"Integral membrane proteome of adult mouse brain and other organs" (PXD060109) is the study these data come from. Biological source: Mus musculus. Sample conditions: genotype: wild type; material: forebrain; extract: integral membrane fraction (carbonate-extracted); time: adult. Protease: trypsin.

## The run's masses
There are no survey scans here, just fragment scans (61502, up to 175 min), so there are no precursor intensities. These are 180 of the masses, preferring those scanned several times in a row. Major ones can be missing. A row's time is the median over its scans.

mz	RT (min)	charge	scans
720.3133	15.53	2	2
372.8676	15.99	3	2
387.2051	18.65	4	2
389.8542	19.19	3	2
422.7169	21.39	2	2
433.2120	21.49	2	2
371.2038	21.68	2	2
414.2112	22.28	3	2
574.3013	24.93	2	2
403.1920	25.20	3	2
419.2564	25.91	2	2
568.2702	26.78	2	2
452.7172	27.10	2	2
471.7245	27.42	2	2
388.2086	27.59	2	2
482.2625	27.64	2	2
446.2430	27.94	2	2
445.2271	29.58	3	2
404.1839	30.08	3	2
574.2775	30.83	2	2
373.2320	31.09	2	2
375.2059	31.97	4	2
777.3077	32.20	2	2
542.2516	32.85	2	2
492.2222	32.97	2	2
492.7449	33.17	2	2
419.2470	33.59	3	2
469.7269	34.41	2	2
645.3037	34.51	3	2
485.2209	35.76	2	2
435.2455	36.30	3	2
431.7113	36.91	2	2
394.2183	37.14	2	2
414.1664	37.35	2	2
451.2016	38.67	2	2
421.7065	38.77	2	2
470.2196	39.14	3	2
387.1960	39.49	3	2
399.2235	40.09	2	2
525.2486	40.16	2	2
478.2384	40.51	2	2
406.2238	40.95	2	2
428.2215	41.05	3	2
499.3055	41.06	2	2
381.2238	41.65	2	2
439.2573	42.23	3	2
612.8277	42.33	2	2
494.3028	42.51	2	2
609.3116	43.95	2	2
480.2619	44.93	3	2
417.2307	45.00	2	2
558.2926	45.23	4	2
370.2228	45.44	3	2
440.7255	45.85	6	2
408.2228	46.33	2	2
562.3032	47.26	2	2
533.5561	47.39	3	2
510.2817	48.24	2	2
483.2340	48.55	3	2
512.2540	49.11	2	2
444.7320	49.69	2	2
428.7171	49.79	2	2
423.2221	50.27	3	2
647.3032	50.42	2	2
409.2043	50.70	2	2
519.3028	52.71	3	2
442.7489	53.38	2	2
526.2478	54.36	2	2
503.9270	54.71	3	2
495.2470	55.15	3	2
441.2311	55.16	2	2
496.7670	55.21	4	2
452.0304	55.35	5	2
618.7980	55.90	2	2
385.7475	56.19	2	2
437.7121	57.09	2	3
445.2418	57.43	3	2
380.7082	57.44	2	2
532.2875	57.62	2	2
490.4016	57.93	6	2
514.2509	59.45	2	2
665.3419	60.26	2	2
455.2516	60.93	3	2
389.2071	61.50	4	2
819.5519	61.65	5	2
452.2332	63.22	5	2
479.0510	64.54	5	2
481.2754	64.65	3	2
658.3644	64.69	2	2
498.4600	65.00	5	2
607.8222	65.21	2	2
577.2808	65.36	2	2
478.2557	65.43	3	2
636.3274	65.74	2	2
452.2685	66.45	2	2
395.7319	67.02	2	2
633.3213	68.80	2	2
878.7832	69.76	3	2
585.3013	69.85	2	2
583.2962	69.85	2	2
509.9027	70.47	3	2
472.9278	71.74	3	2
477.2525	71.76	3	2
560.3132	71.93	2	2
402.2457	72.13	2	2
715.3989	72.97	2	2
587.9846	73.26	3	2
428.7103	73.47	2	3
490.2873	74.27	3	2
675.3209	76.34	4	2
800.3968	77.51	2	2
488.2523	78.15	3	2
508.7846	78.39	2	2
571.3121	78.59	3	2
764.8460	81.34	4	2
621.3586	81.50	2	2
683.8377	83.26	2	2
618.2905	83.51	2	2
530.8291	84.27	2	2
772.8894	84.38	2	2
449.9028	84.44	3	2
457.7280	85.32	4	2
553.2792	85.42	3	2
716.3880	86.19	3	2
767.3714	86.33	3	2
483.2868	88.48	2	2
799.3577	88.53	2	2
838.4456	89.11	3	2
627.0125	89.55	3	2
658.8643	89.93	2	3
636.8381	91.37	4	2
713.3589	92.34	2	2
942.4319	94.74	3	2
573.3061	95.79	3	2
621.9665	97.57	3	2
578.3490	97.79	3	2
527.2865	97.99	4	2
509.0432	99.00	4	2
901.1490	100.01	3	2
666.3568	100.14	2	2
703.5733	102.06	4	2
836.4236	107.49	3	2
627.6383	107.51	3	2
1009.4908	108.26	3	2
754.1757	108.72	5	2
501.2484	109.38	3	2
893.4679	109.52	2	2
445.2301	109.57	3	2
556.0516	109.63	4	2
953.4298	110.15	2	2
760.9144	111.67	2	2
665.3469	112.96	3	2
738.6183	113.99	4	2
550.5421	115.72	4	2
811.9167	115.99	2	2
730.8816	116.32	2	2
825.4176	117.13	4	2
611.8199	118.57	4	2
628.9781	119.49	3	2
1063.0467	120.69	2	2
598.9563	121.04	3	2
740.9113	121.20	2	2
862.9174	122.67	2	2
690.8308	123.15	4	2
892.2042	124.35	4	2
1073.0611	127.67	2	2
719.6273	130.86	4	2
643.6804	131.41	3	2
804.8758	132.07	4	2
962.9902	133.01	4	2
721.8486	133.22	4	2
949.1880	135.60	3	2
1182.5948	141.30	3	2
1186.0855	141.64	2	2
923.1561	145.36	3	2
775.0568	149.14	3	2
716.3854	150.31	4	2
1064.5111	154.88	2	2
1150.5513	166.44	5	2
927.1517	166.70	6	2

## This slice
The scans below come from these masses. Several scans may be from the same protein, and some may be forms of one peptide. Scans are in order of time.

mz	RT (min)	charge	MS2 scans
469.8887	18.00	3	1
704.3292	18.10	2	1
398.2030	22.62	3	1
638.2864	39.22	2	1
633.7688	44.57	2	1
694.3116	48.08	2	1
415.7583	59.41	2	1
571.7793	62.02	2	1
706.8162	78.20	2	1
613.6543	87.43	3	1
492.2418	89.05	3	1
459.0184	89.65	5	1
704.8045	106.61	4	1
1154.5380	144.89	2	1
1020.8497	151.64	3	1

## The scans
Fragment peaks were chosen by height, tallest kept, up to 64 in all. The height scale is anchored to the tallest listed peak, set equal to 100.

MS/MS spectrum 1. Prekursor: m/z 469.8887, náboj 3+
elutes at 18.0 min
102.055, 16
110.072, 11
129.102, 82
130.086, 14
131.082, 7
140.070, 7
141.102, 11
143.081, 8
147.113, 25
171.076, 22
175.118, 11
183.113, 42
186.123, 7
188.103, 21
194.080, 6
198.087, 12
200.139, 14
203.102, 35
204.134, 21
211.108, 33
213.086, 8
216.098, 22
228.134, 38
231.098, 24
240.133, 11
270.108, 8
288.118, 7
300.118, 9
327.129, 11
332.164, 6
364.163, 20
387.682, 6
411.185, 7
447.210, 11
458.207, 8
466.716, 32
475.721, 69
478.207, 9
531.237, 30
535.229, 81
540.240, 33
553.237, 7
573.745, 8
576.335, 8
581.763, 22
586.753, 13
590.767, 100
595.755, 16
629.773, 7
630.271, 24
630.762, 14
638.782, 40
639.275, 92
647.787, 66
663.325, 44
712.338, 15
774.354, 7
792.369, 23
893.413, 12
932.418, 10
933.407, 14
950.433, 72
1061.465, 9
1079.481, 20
Peak assignments:
* 147.113 = y1
* 204.134 = y2
* 364.163 = y3
* 478.207 = y4
* 535.229 = y5
* 663.325 = y6
* 332.164 = y6++
* 792.369 = y7
* 893.413 = y8
* 447.210 = y8++
* 950.433 = y9
* 475.721 = y9++
* 1079.481 = y10
* 540.240 = y10++
* 590.767 = y11++
* 647.787 = y12++
* 228.134 = b2
* 129.102 = y1-H2O
* 130.086 = y1-NH3
* 186.123 = y2-H2O
* 774.354 = y7-H2O
* 387.682 = y7-H2O++
* 932.418 = y9-H2O
* 933.407 = y9-NH3
* 466.716 = y9-H2O++
* 1061.465 = y10-H2O
* 531.237 = y10-H2O++
* 581.763 = y11-H2O++
* 638.782 = y12-H2O++
* 639.275 = y12-NH3++
* 211.108 = b2-NH3
* 200.139 = a2
* 188.103 = int NT-CO
* 198.087 = int NT-H2O
* 203.102 = int TE-CO
* 213.086 = int TE-H2O
* 216.098 = int NT
* 231.098 = int TE
* 270.108 = int TEG-H2O
* 288.118 = int TEG
* 102.055 = imm. E
Proposed peptide: LNTEGTEKGNC(+57.02)GK (prob. 0.99)
Source protein: Disintegrin and metalloproteinase domain-containing protein 23 (Adam23, Q9R1V7)

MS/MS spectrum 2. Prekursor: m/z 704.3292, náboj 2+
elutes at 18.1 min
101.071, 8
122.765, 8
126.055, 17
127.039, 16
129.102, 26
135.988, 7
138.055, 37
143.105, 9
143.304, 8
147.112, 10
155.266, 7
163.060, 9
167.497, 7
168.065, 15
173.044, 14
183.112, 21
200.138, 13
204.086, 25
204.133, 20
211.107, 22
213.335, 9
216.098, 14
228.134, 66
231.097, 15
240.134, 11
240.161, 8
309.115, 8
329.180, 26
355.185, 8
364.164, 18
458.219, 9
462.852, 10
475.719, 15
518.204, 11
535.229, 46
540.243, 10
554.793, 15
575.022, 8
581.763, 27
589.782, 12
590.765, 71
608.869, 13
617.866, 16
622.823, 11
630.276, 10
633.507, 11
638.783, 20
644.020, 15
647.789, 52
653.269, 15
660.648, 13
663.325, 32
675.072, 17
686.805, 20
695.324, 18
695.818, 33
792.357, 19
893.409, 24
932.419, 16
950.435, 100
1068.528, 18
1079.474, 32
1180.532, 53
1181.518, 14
Same neutral mass as scan 1, in a different charge state and at about the same time. Shared peaks include that scan's y7, y8, y9, y9++, y10, y10++, y11++ and y12++.
Peak assignments:
* 147.112 = y1
* 204.133 = y2
* 364.164 = y3
* 535.229 = y5
* 663.325 = y6
* 792.357 = y7
* 893.409 = y8
* 950.435 = y9
* 475.719 = y9++
* 1079.474 = y10
* 540.243 = y10++
* 1180.532 = y11
* 590.765 = y11++
* 647.789 = y12++
* 228.134 = b2
* 329.180 = b3
* 458.219 = b4
* 129.102 = y1-H2O
* 518.204 = y5-NH3
* 932.419 = y9-H2O
* 581.763 = y11-H2O++
* 638.783 = y12-H2O++
* 211.107 = b2-NH3
* 200.138 = a2
* 695.324 = precursor-H2O++
* 695.818 = precursor-NH3++
* 216.098 = int NT
* 231.097 = int TE
Proposed peptide: LNTEGTEKGNC(+57.02)GK (prob. 0.99)
Source protein: Disintegrin and metalloproteinase domain-containing protein 23 (Adam23, Q9R1V7)

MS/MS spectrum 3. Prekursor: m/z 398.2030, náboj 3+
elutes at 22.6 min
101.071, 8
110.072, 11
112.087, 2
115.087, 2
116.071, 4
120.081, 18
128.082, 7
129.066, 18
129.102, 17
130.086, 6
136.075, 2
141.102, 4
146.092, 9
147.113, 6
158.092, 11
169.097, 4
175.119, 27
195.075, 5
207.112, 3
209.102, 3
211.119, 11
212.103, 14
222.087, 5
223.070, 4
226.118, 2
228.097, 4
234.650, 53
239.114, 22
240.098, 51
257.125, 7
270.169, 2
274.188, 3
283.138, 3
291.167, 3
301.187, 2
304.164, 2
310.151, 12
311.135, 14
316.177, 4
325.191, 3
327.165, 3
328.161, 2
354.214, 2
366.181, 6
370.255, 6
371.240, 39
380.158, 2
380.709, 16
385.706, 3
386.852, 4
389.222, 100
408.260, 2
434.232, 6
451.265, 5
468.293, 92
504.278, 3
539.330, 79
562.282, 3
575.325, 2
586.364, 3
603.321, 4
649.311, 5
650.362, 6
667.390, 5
Peak assignments:
* 147.113 = y1
* 301.187 = y3
* 385.706 = y7++
* 434.232 = y8++
* 212.103 = b2
* 129.102 = y1-H2O
* 130.086 = y1-NH3
* 195.075 = b2-NH3
Proposed peptide: NPNPPKDEGPK (prob. 0.90)
Source protein: Disintegrin and metalloproteinase domain-containing protein 23 (Adam23, Q9R1V7)
Looks chimeric with: QQAPPVR/2 at m/z 398.23, with y1 175.119, b2 257.125, y2 274.188, b3 328.161, y3 371.240, y4 468.293, y5 539.330, y6 667.390

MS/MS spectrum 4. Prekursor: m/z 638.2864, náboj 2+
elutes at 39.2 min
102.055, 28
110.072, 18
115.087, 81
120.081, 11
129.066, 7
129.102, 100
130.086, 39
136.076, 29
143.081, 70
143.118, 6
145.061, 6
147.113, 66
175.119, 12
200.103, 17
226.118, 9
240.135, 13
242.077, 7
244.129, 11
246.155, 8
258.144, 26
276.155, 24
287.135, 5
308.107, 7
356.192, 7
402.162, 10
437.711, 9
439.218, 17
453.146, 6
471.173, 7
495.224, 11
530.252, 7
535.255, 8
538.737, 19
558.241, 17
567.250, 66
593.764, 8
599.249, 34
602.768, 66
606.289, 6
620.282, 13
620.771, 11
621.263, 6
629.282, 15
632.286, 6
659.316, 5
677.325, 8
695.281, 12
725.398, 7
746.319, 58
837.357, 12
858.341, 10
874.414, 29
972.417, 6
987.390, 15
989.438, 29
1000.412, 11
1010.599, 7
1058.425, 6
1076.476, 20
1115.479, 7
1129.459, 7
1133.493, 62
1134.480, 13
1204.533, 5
Peak assignments:
* 147.113 = y1
* 276.155 = y2
* 439.218 = y3
* 599.249 = y4
* 746.319 = y5
* 874.414 = y6
* 437.711 = y6++
* 989.438 = y7
* 495.224 = y7++
* 1076.476 = y8
* 538.737 = y8++
* 1133.493 = y9
* 567.250 = y9++
* 1204.533 = y10
* 602.768 = y10++
* 143.081 = b2
* 200.103 = b3
* 287.135 = b4
* 402.162 = b5
* 530.252 = b6
* 677.325 = b7
* 837.357 = b8
* 1000.412 = b9
* 1129.459 = b10
* 129.102 = y1-H2O
* 130.086 = y1-NH3
* 258.144 = y2-H2O
* 972.417 = y7-NH3
* 1115.479 = y9-H2O
* 558.241 = y9-H2O++
* 593.764 = y10-H2O++
* 659.316 = b7-H2O
* 115.087 = a2
* 629.282 = precursor-H2O++
* 129.066 = int AG
* 145.061 = int GS
* 244.129 = int DK
* 308.107 = int FC(+57.02)
* 453.146 = int C(+57.02)YE
* 471.173 = int FC(+57.02)Y
* 102.055 = imm. E
* 120.081 = imm. F
* 136.076 = imm. Y
Proposed peptide: AAGSDKFC(+57.02)YEK (prob. 0.99)
Source protein: Disintegrin and metalloproteinase domain-containing protein 23 (Adam23, Q9R1V7)

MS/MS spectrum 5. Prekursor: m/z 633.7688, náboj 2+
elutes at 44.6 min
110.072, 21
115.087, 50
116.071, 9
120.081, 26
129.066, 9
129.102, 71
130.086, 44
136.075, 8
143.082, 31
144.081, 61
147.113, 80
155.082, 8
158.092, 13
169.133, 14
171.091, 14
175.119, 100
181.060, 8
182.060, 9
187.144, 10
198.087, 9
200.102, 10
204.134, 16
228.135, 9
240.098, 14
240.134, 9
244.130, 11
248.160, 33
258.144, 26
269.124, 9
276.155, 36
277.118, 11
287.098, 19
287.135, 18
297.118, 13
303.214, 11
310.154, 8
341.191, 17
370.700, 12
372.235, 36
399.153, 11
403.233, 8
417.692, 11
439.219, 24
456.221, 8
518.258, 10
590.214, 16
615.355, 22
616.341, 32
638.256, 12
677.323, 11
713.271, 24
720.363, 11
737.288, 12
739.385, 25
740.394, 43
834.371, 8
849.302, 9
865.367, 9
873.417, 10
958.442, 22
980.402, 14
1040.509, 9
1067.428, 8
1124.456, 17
Compared with scan 4, this peptide measures about 9.04 Da lighter. Recurring here: scan 4's b2, b3, b4, b7, y1, y2 and y3. Moved by the same mass: scan 4's y4 to 590.214, y5 to 737.288, y6 to 865.367, y7 to 980.402, y8 to 1067.428.
Peak assignments:
* 147.113 = y1
* 276.155 = y2
* 439.219 = y3
* 590.214 = y4
* 737.288 = y5
* 865.367 = y6
* 980.402 = y7
* 1067.428 = y8
* 1124.456 = y9
* 143.082 = b2
* 200.102 = b3
* 287.135 = b4
* 677.323 = b7
* 129.102 = y1-H2O
* 130.086 = y1-NH3
* 258.144 = y2-H2O
* 269.124 = b4-H2O
* 115.087 = a2
* 120.081 = imm. F
* 136.075 = imm. Y
Proposed peptide: AAGSDKFC(+47.98)YEK (prob. 0.90)
Source protein: Disintegrin and metalloproteinase domain-containing protein 23 (Adam23, Q9R1V7)

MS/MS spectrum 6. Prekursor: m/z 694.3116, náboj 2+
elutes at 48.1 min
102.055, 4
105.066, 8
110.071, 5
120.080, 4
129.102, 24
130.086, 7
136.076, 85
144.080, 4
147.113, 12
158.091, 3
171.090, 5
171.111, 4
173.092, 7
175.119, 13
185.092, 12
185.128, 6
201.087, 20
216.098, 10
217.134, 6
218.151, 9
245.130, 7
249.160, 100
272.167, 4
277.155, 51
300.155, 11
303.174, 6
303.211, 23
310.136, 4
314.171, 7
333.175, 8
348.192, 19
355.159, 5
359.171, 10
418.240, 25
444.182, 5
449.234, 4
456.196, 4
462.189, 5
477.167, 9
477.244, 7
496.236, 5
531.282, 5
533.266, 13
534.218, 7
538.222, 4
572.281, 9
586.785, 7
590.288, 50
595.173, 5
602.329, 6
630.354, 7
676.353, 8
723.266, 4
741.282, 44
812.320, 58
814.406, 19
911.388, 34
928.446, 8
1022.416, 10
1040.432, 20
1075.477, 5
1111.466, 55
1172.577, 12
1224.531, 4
Peak assignments:
* 147.113 = y1
* 303.211 = y2
* 418.240 = y3
* 533.266 = y4
* 590.288 = y5
* 741.282 = y6
* 812.320 = y7
* 911.388 = y8
* 456.196 = y8++
* 1040.432 = y9
* 1111.466 = y10
* 277.155 = b2
* 348.192 = b3
* 129.102 = y1-H2O
* 130.086 = y1-NH3
* 572.281 = y5-H2O
* 723.266 = y6-H2O
* 1022.416 = y9-H2O
* 249.160 = a2
* 171.111 = int VA
* 173.092 = int AE-CO
* 185.128 = int LA
* 201.087 = int AE
* 300.155 = int AEV
* 314.171 = int LAE
* 444.182 = int GDDR
* 102.055 = imm. E
* 136.076 = imm. Y
Proposed peptide: YLAEVAC(+47.98)GDDRK (prob. 0.90)
Source protein: 14-3-3 protein theta (Ywhaq, P68254)

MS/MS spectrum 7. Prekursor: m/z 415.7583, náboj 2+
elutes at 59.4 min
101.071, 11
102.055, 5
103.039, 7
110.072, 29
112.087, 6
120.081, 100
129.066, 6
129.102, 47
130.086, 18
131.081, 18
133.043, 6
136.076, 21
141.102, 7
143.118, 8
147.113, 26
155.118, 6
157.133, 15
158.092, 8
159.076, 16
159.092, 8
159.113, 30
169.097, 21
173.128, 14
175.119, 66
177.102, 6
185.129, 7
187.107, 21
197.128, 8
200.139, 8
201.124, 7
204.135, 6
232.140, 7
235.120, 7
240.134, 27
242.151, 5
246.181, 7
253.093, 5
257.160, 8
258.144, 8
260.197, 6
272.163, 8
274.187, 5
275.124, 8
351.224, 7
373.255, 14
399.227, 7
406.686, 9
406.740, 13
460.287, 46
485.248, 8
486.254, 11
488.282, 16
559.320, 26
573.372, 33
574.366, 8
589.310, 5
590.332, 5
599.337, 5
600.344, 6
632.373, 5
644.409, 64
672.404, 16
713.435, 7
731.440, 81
Peak assignments:
* 175.119 = y1
* 274.187 = y2
* 373.255 = y3
* 460.287 = y4
* 573.372 = y5
* 644.409 = y6
* 731.440 = y7
* 187.107 = b2
* 258.144 = b3
* 158.092 = y1-NH3
* 257.160 = y2-NH3
* 713.435 = y7-H2O
* 169.097 = b2-H2O
* 240.134 = b3-H2O
* 159.113 = a2
* 131.081 = int SA-CO
* 157.133 = int AL-CO
* 159.076 = int SA
* 173.128 = int LS-CO
* 185.129 = int AL
* 201.124 = int LS
* 112.087 = imm. R-NH3
Proposed peptide: VSALSVVR (prob. 0.99)
Source protein: Electrogenic aspartate/glutamate antiporter SLC25A13, mitochondrial (Slc25a13, Q9QXX4)

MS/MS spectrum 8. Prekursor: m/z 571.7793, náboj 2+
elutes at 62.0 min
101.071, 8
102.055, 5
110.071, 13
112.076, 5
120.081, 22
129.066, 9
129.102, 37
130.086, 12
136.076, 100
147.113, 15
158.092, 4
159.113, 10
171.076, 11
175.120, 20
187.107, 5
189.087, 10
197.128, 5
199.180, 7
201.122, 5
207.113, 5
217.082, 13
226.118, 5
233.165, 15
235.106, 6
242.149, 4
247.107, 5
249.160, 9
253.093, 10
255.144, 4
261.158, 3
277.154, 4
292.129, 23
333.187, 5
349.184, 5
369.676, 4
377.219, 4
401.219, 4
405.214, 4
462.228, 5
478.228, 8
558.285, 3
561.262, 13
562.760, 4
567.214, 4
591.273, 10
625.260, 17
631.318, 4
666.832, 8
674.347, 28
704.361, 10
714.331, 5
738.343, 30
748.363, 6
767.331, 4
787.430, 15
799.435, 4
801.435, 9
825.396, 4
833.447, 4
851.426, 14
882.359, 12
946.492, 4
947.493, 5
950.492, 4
Peak assignments:
* 175.120 = y1
* 349.184 = y3
* 478.228 = y4
* 625.260 = y5
* 738.343 = y6
* 369.676 = y6++
* 851.426 = y7
* 129.066 = b2
* 292.129 = b3
* 405.214 = b4
* 158.092 = y1-NH3
* 561.262 = y5-CH4SO
* 674.347 = y6-CH4SO
* 787.430 = y7-CH4SO
* 950.492 = y8-CH4SO
* 101.071 = a2
* 377.219 = a4
* 102.055 = imm. E
* 136.076 = imm. Y
Proposed peptide: GAYLLM(+15.99)ESSR (prob. 0.99)
Source protein: Monoglyceride lipase (Mgll, O35678)

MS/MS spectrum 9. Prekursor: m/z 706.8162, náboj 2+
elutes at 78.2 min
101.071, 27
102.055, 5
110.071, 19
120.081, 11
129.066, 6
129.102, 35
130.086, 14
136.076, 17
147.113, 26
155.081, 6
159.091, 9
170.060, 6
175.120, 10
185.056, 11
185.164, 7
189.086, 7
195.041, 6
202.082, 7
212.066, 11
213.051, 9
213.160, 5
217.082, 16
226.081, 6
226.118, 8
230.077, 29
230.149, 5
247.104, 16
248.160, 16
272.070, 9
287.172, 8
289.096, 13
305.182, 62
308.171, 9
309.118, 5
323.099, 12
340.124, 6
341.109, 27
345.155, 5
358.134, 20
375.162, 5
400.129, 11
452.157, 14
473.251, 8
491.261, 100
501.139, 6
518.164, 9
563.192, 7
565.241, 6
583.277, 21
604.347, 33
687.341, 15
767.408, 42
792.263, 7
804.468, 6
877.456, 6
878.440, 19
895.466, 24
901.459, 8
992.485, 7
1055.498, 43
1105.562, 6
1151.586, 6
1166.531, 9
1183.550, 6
Peak assignments:
* 147.113 = y1
* 248.160 = y2
* 305.182 = y3
* 491.261 = y4
* 604.347 = y5
* 767.408 = y6
* 895.466 = y7
* 1055.498 = y8
* 1183.550 = y9
* 230.077 = b2
* 358.134 = b3
* 518.164 = b4
* 129.102 = y1-H2O
* 130.086 = y1-NH3
* 230.149 = y2-H2O
* 287.172 = y3-H2O
* 473.251 = y4-H2O
* 877.456 = y7-H2O
* 878.440 = y7-NH3
* 1166.531 = y9-NH3
* 583.277 = y9-H2O++
* 212.066 = b2-H2O
* 213.051 = b2-NH3
* 340.124 = b3-H2O
* 341.109 = b3-NH3
* 501.139 = b4-NH3
* 792.263 = b6-NH3
* 202.082 = a2
* 289.096 = int QC(+57.02)
* 345.155 = int WGT
* 452.157 = int C(+57.02)QY
* 565.241 = int C(+57.02)QYI
* 101.071 = imm. Q
* 136.076 = imm. Y
* 159.091 = imm. W
Proposed peptide: DNQC(+57.02)QYIWGTK (prob. 0.99)
Source protein: Disintegrin and metalloproteinase domain-containing protein 23 (Adam23, Q9R1V7)

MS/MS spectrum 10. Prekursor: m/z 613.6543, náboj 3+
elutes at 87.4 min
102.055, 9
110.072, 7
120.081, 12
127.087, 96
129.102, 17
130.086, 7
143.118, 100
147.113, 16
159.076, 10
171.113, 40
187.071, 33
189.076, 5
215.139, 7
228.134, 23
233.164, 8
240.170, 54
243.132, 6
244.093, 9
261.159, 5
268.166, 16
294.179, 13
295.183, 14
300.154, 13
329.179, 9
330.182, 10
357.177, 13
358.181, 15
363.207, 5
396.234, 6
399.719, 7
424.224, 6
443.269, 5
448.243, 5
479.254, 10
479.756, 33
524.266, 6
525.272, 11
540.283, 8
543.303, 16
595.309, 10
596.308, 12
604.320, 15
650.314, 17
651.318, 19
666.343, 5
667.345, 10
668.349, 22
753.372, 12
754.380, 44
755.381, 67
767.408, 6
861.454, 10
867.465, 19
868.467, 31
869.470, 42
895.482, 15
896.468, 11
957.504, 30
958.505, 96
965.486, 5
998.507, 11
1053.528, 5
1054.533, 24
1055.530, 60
Peak assignments:
* 540.283 = y4
* 668.349 = y5
* 767.408 = y6
* 896.468 = y7
* 396.234 = b4
* 543.303 = b5
* 651.318 = y5-NH3
* 363.207 = b7-H2O++
* 1054.533 = b10-H2O
* 1055.530 = b10-NH3
* 102.055 = imm. E
* 110.072 = imm. H
* 120.081 = imm. F
Proposed peptide: RAPAFLSAEEVQDHLR (prob. 0.90)
Source protein: Ketimine reductase mu-crystallin (Crym, O54983)

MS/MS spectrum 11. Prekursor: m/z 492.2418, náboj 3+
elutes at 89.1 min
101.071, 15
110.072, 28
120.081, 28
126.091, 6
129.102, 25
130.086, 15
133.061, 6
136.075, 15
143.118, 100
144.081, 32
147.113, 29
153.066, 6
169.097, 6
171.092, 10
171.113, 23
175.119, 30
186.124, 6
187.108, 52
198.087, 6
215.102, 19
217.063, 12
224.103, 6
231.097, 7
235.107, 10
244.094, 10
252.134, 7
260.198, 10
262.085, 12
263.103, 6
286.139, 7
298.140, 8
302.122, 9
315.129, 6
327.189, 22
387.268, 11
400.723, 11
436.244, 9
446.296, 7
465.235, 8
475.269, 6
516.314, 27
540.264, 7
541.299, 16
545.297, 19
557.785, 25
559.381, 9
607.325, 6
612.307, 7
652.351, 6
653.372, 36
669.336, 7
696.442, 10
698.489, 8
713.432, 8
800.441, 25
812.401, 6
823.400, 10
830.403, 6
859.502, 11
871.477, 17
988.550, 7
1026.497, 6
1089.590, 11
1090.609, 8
Peak assignments:
* 175.119 = y1
* 387.268 = y3
* 516.314 = y4
* 653.372 = y5
* 327.189 = y5++
* 800.441 = y6
* 400.723 = y6++
* 871.477 = y7
* 436.244 = y7++
* 557.785 = y9++
* 607.325 = y10++
* 262.085 = b2
* 198.087 = b2-CH4SO
* 315.129 = int DQA
* 101.071 = imm. Q
* 110.072 = imm. H
* 120.081 = imm. F
Proposed peptide: M(+15.99)NVDQAFHELVR (prob. 0.99)
Source protein: Ras-related protein R-Ras2 (Rras2, P62071)
Looks chimeric with: AVDVTEYHLSVIK/3 at m/z 491.94, with y1 147.113, b2 171.113, y2 260.198, b3 286.139, y4 446.296, y5 559.381, y6 696.442, y7 859.502, y8 988.550, y9 1089.590

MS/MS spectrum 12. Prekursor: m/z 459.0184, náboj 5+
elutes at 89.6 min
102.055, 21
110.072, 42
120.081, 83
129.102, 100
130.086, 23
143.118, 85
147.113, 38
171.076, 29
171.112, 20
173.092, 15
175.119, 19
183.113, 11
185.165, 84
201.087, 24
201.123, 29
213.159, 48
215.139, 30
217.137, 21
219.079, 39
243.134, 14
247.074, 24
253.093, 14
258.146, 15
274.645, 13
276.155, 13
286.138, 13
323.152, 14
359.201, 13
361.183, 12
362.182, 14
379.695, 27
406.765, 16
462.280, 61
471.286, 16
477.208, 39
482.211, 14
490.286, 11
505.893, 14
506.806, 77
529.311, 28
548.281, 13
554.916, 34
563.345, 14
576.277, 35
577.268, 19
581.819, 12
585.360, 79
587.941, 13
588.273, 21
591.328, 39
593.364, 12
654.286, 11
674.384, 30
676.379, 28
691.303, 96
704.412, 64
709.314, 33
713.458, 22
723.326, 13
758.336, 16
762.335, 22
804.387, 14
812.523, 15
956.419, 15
Peak assignments:
* 175.119 = y1
* 361.183 = y3
* 762.335 = y7
* 956.419 = y9
* 654.286 = y12++
* 482.211 = y13+++
* 758.336 = y14++
* 505.893 = y14+++
* 554.916 = y15+++
* 587.941 = y16+++
* 171.112 = b2
* 286.138 = b3
* 143.118 = a2
* 258.146 = a3
* 102.055 = imm. E
* 110.072 = imm. H
* 120.081 = imm. F
* 588.273 = y16+++ isotope
Proposed peptide: GLDMLVFAHDHVGHGQSEGER (prob. 0.99)
Source protein: Monoglyceride lipase (Mgll, O35678)
Looks chimeric with: ELHDVDLAEVKPLVEK/4 at m/z 459.25, with y1 147.113, b2 243.134, y2 276.155, y5 585.360, b6 709.314, y6 713.458, y7 812.523

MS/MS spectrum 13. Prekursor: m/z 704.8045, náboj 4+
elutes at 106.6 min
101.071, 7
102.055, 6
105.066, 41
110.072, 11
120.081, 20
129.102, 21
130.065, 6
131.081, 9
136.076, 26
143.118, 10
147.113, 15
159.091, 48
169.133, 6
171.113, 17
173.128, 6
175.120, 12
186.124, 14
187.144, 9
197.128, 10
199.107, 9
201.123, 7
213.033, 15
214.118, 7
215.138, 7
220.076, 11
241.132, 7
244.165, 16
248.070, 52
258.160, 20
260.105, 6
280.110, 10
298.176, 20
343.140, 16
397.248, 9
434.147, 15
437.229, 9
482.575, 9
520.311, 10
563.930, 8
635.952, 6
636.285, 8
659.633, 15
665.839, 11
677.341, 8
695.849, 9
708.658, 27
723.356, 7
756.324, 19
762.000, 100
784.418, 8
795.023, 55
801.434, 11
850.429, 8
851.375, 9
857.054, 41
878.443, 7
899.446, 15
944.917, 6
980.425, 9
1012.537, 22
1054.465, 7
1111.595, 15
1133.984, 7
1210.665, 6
Peak assignments:
* 175.120 = y1
* 437.229 = y6++
* 665.839 = y10++
* 723.356 = y11++
* 482.575 = y11+++
* 563.930 = y13+++
* 635.952 = y15+++
* 659.633 = y16+++
* 708.658 = y17+++
* 762.000 = y18+++
* 795.023 = y19+++
* 857.054 = y20+++
* 248.070 = b2
* 434.147 = b3
* 944.917 = y15-NH3++
* 980.425 = y16-NH3++
* 1133.984 = y18-NH3++
* 220.076 = a2
* 260.105 = int VC(+57.02)
* 102.055 = imm. E
* 120.081 = imm. F
* 159.091 = imm. W
* 636.285 = y15+++ isotope
Proposed peptide: SC(+57.02)WVC(+57.02)FATDEDDRTAEWVRPC(+57.02)R (prob. 0.99)
Source protein: E3 ubiquitin-protein ligase MARCHF5 (Marchf5, Q3KNM2)

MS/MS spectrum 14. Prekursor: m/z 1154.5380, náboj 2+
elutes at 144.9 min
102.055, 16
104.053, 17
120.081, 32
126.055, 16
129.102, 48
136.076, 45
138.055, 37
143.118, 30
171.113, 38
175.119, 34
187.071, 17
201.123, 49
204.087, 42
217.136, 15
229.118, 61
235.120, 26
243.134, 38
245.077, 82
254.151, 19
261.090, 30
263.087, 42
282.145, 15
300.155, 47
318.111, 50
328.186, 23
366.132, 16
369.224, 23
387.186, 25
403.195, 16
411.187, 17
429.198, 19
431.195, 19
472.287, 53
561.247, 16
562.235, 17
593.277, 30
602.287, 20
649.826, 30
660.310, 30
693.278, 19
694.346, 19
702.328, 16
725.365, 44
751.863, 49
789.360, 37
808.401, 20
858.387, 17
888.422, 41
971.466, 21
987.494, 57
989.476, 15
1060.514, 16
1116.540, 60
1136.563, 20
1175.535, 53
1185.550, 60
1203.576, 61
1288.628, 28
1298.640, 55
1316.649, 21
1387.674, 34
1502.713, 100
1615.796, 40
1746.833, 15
Peak assignments:
* 263.087 = y2
* 562.235 = y5
* 693.278 = y6
* 229.118 = b2
* 328.186 = b3
* 725.365 = b6
* 888.422 = b7
* 987.494 = b8
* 1116.540 = b9
* 1203.576 = b10
* 602.287 = b10++
* 1316.649 = b11
* 1387.674 = b12
* 694.346 = b12++
* 1502.713 = b13
* 751.863 = b13++
* 1615.796 = b14
* 808.401 = b14++
* 1746.833 = b15
* 245.077 = y2-H2O
* 1185.550 = b10-H2O
* 593.277 = b10-H2O++
* 1298.640 = b11-H2O
* 649.826 = b11-H2O++
* 201.123 = a2
* 143.118 = int GL-CO
* 171.113 = int GL
* 187.071 = int AD
* 235.120 = int PH
* 243.134 = int LE
* 261.090 = int ME
* 300.155 = int IAD
* 318.111 = int MEG
* 387.186 = int SIAD
* 429.198 = int EGLE
* 431.195 = int ADLM
* 561.247 = int PHYY
* 660.310 = int PHYYV
* 789.360 = int PHYYVE
* 102.055 = imm. E
* 104.053 = imm. M
* 136.076 = imm. Y
Proposed peptide: DLVPHYYVESIADLMEGLED (prob. 0.99)
Source protein: Chronophin (Pdxp, P60487)

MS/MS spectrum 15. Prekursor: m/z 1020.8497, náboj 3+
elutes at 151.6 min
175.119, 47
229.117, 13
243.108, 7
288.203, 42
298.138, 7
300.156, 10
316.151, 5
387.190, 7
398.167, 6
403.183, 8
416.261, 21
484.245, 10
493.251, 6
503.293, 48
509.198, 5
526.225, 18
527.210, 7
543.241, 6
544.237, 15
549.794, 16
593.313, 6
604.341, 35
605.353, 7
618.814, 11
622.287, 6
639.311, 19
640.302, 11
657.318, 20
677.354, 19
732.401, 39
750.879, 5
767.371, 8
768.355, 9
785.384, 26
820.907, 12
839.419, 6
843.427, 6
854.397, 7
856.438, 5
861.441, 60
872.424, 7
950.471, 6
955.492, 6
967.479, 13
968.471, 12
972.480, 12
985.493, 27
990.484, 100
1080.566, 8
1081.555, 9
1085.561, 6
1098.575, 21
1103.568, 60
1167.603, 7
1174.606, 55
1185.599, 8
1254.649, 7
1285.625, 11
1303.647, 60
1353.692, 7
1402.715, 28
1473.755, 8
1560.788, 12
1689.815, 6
Peak assignments:
* 175.119 = y1
* 288.203 = y2
* 416.261 = y3
* 503.293 = y4
* 604.341 = y5
* 732.401 = y6
* 861.441 = y7
* 990.484 = y8
* 1103.568 = y9
* 1174.606 = y10
* 1303.647 = y11
* 1402.715 = y12
* 1473.755 = y13
* 1560.788 = y14
* 1689.815 = y15
* 544.237 = b5
* 657.318 = b6
* 785.384 = b7
* 985.493 = b9
* 1098.575 = b10
* 843.427 = y7-H2O
* 972.480 = y8-H2O
* 1085.561 = y9-H2O
* 1285.625 = y11-H2O
* 398.167 = b4-H2O
* 526.225 = b5-H2O
* 527.210 = b5-NH3
* 639.311 = b6-H2O
* 767.371 = b7-H2O
* 768.355 = b7-NH3
* 854.397 = b8-H2O
* 967.479 = b9-H2O
* 968.471 = b9-NH3
* 1080.566 = b10-H2O
* 1081.555 = b10-NH3
* 1167.603 = b11-H2O
* 1353.692 = b13-H2O
* 229.117 = int VE
* 243.108 = int NQ
* 298.138 = int SVE-H2O
* 300.156 = int AVE
* 316.151 = int SVE
* 387.190 = int VESA
* 403.183 = int SSVE
Proposed peptide: ETANQIQSLLSSVESAVEAIEEQTSQIR (prob. 0.99)
Source protein: N-terminal EF-hand calcium-binding protein 2 (Necab2, Q91ZP9)

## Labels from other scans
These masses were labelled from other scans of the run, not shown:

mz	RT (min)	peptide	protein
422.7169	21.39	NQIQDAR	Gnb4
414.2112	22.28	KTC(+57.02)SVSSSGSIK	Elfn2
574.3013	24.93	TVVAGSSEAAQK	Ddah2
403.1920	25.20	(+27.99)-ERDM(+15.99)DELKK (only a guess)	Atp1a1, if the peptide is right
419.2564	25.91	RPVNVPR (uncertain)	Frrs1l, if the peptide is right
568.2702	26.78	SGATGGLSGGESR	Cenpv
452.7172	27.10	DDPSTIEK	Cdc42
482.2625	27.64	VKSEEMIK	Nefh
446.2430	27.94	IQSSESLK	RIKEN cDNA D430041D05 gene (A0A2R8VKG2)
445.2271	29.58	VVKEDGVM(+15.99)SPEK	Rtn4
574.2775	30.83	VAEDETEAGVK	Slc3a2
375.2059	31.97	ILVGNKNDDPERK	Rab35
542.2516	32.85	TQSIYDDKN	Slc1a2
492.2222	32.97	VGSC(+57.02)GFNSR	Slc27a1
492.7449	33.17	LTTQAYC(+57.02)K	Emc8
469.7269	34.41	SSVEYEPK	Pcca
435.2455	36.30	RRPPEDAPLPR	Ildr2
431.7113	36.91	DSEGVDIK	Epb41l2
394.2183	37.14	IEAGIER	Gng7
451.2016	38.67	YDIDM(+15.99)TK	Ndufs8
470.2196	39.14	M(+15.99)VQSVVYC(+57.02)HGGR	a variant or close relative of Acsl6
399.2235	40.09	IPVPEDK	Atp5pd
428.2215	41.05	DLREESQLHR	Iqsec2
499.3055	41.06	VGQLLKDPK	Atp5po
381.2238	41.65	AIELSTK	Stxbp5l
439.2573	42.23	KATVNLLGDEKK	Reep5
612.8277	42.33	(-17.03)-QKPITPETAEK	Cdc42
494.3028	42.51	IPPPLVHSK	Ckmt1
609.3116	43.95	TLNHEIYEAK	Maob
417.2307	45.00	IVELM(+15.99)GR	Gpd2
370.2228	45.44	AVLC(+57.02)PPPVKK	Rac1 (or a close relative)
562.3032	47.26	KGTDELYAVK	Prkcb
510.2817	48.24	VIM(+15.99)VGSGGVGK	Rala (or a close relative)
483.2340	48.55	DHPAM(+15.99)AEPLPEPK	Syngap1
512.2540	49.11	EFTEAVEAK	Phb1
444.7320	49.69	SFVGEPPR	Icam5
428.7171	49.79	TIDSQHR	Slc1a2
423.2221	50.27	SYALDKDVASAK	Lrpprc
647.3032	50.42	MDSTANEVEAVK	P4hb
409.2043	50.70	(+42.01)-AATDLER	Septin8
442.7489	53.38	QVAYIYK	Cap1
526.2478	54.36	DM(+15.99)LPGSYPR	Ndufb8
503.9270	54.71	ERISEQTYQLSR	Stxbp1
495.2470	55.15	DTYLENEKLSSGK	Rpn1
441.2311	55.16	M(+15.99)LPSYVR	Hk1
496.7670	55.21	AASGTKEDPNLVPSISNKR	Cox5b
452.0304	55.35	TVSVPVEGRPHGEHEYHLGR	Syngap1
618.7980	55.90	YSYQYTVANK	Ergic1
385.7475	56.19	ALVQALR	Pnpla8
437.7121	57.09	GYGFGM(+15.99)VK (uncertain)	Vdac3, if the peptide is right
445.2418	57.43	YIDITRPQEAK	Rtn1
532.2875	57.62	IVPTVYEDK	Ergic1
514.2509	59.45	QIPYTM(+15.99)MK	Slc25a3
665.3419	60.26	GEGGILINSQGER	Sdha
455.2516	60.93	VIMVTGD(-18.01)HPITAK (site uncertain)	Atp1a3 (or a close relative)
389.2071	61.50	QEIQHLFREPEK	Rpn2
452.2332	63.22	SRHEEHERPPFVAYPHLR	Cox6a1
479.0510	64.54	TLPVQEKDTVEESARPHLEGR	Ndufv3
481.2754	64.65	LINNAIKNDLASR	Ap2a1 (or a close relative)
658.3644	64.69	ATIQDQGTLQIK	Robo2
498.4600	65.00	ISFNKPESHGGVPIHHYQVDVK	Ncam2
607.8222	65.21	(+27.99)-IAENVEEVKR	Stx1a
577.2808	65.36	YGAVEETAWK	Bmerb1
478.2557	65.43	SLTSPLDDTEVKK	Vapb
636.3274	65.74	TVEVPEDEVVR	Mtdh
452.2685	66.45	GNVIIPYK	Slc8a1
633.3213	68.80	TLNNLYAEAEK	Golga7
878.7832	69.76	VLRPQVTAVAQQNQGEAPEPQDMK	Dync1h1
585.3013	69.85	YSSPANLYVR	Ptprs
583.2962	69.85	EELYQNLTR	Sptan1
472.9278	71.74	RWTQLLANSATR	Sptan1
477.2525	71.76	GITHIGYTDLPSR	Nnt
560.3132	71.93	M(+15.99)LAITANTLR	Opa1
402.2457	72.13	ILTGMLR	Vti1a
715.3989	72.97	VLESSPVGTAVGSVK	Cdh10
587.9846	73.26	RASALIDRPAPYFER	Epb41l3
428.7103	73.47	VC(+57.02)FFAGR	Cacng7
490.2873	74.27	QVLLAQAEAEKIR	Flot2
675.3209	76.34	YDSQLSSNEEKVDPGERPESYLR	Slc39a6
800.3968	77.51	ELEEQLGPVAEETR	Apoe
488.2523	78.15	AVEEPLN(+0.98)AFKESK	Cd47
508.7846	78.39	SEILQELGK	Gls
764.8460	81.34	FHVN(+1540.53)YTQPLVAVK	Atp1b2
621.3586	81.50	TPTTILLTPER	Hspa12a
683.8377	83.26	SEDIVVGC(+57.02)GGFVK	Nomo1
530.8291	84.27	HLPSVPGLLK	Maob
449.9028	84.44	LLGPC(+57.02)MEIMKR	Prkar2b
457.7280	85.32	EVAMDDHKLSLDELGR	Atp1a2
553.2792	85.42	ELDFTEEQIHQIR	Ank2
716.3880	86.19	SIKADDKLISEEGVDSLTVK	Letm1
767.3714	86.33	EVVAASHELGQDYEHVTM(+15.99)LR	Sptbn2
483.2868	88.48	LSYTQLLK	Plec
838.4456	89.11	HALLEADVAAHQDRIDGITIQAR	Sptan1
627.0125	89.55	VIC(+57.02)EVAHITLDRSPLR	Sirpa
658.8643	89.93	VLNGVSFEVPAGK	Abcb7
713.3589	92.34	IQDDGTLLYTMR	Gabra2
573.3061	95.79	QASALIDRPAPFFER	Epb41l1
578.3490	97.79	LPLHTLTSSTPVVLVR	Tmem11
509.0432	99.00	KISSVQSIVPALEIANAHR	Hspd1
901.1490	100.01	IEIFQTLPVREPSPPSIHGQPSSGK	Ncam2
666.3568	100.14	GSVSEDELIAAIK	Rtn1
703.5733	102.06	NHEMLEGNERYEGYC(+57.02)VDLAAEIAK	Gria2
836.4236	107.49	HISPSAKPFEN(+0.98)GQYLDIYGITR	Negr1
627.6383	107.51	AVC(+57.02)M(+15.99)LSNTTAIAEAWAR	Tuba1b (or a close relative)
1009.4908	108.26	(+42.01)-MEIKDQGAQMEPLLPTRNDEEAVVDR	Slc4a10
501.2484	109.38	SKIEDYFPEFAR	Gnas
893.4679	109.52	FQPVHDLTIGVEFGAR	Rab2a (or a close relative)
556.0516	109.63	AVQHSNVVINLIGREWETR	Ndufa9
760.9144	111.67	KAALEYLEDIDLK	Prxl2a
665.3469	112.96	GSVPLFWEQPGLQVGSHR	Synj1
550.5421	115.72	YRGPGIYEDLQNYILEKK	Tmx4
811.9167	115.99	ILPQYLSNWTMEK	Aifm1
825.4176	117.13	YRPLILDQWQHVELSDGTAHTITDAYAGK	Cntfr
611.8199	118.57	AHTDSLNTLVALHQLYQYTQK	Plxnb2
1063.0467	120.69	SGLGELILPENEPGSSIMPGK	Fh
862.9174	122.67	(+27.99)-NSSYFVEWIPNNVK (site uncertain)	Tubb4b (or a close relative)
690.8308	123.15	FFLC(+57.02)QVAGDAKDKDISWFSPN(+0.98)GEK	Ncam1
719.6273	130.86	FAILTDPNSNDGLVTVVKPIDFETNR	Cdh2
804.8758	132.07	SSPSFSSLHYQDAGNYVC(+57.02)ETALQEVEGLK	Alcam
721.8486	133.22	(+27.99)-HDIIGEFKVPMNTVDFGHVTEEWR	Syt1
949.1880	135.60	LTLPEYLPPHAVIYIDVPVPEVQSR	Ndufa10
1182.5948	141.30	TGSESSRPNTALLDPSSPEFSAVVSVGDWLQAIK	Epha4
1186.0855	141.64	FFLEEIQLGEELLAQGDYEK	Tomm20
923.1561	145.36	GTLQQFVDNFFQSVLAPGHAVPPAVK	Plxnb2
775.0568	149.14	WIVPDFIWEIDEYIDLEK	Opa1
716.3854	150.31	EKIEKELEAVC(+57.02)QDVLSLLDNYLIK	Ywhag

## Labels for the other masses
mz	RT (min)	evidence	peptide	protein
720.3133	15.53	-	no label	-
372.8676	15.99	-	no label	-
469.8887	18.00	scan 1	LNTEGTEKGNC(+57.02)GK	Adam23
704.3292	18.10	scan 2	LNTEGTEKGNC(+57.02)GK	Adam23
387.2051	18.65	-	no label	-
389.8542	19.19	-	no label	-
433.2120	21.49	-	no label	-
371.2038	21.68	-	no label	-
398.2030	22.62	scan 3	NPNPPKDEGPK	Adam23
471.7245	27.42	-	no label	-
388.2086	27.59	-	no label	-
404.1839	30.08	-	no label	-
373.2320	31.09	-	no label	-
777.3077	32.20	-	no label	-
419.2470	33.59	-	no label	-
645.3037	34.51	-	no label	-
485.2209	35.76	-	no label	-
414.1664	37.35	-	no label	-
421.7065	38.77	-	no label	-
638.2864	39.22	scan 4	AAGSDKFC(+57.02)YEK	Adam23
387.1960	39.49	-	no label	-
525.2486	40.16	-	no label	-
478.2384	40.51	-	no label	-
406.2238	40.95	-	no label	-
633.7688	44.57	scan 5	AAGSDKFC(+47.98)YEK	Adam23
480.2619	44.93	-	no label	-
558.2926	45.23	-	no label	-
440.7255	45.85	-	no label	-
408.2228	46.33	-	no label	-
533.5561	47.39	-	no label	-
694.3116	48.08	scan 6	YLAEVAC(+47.98)GDDRK	Ywhaq
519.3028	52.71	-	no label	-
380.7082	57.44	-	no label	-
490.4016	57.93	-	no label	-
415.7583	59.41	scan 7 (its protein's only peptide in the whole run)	VSALSVVR	Slc25a13 (rests on one peptide)
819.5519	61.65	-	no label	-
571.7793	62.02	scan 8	GAYLLM(+15.99)ESSR	Mgll
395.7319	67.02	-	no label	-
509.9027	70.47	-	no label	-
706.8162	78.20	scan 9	DNQC(+57.02)QYIWGTK	Adam23
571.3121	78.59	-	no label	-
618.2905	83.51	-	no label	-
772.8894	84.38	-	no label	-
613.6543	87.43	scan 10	RAPAFLSAEEVQDHLR	Crym
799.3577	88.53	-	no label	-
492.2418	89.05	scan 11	M(+15.99)NVDQAFHELVR	Rras2
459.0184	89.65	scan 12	GLDMLVFAHDHVGHGQSEGER	Mgll
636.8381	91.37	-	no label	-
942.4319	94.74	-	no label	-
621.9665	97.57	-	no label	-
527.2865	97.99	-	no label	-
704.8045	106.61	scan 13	SC(+57.02)WVC(+57.02)FATDEDDRTAEWVRPC(+57.02)R	Marchf5
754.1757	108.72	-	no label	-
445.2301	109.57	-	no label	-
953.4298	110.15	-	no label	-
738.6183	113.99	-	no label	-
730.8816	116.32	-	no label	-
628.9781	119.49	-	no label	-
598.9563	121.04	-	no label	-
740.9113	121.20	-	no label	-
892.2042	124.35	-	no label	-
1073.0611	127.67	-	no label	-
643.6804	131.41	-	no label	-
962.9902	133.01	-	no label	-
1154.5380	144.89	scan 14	DLVPHYYVESIADLMEGLED	Pdxp
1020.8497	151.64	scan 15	ETANQIQSLLSSVESAVEAIEEQTSQIR	Necab2
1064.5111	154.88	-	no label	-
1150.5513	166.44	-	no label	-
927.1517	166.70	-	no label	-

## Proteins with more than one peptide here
- Scans 1, 2, 3, 4, 5 and 9: 4 peptides of Disintegrin and metalloproteinase domain-containing protein 23 (Adam23, Q9R1V7). These scans cover residues 605-639 and 773-783 of its 829 residues.
- Scans 8 and 12: 2 peptides of Monoglyceride lipase (Mgll, O35678). These scans cover residues 67-87 and 246-255 of its 303 residues.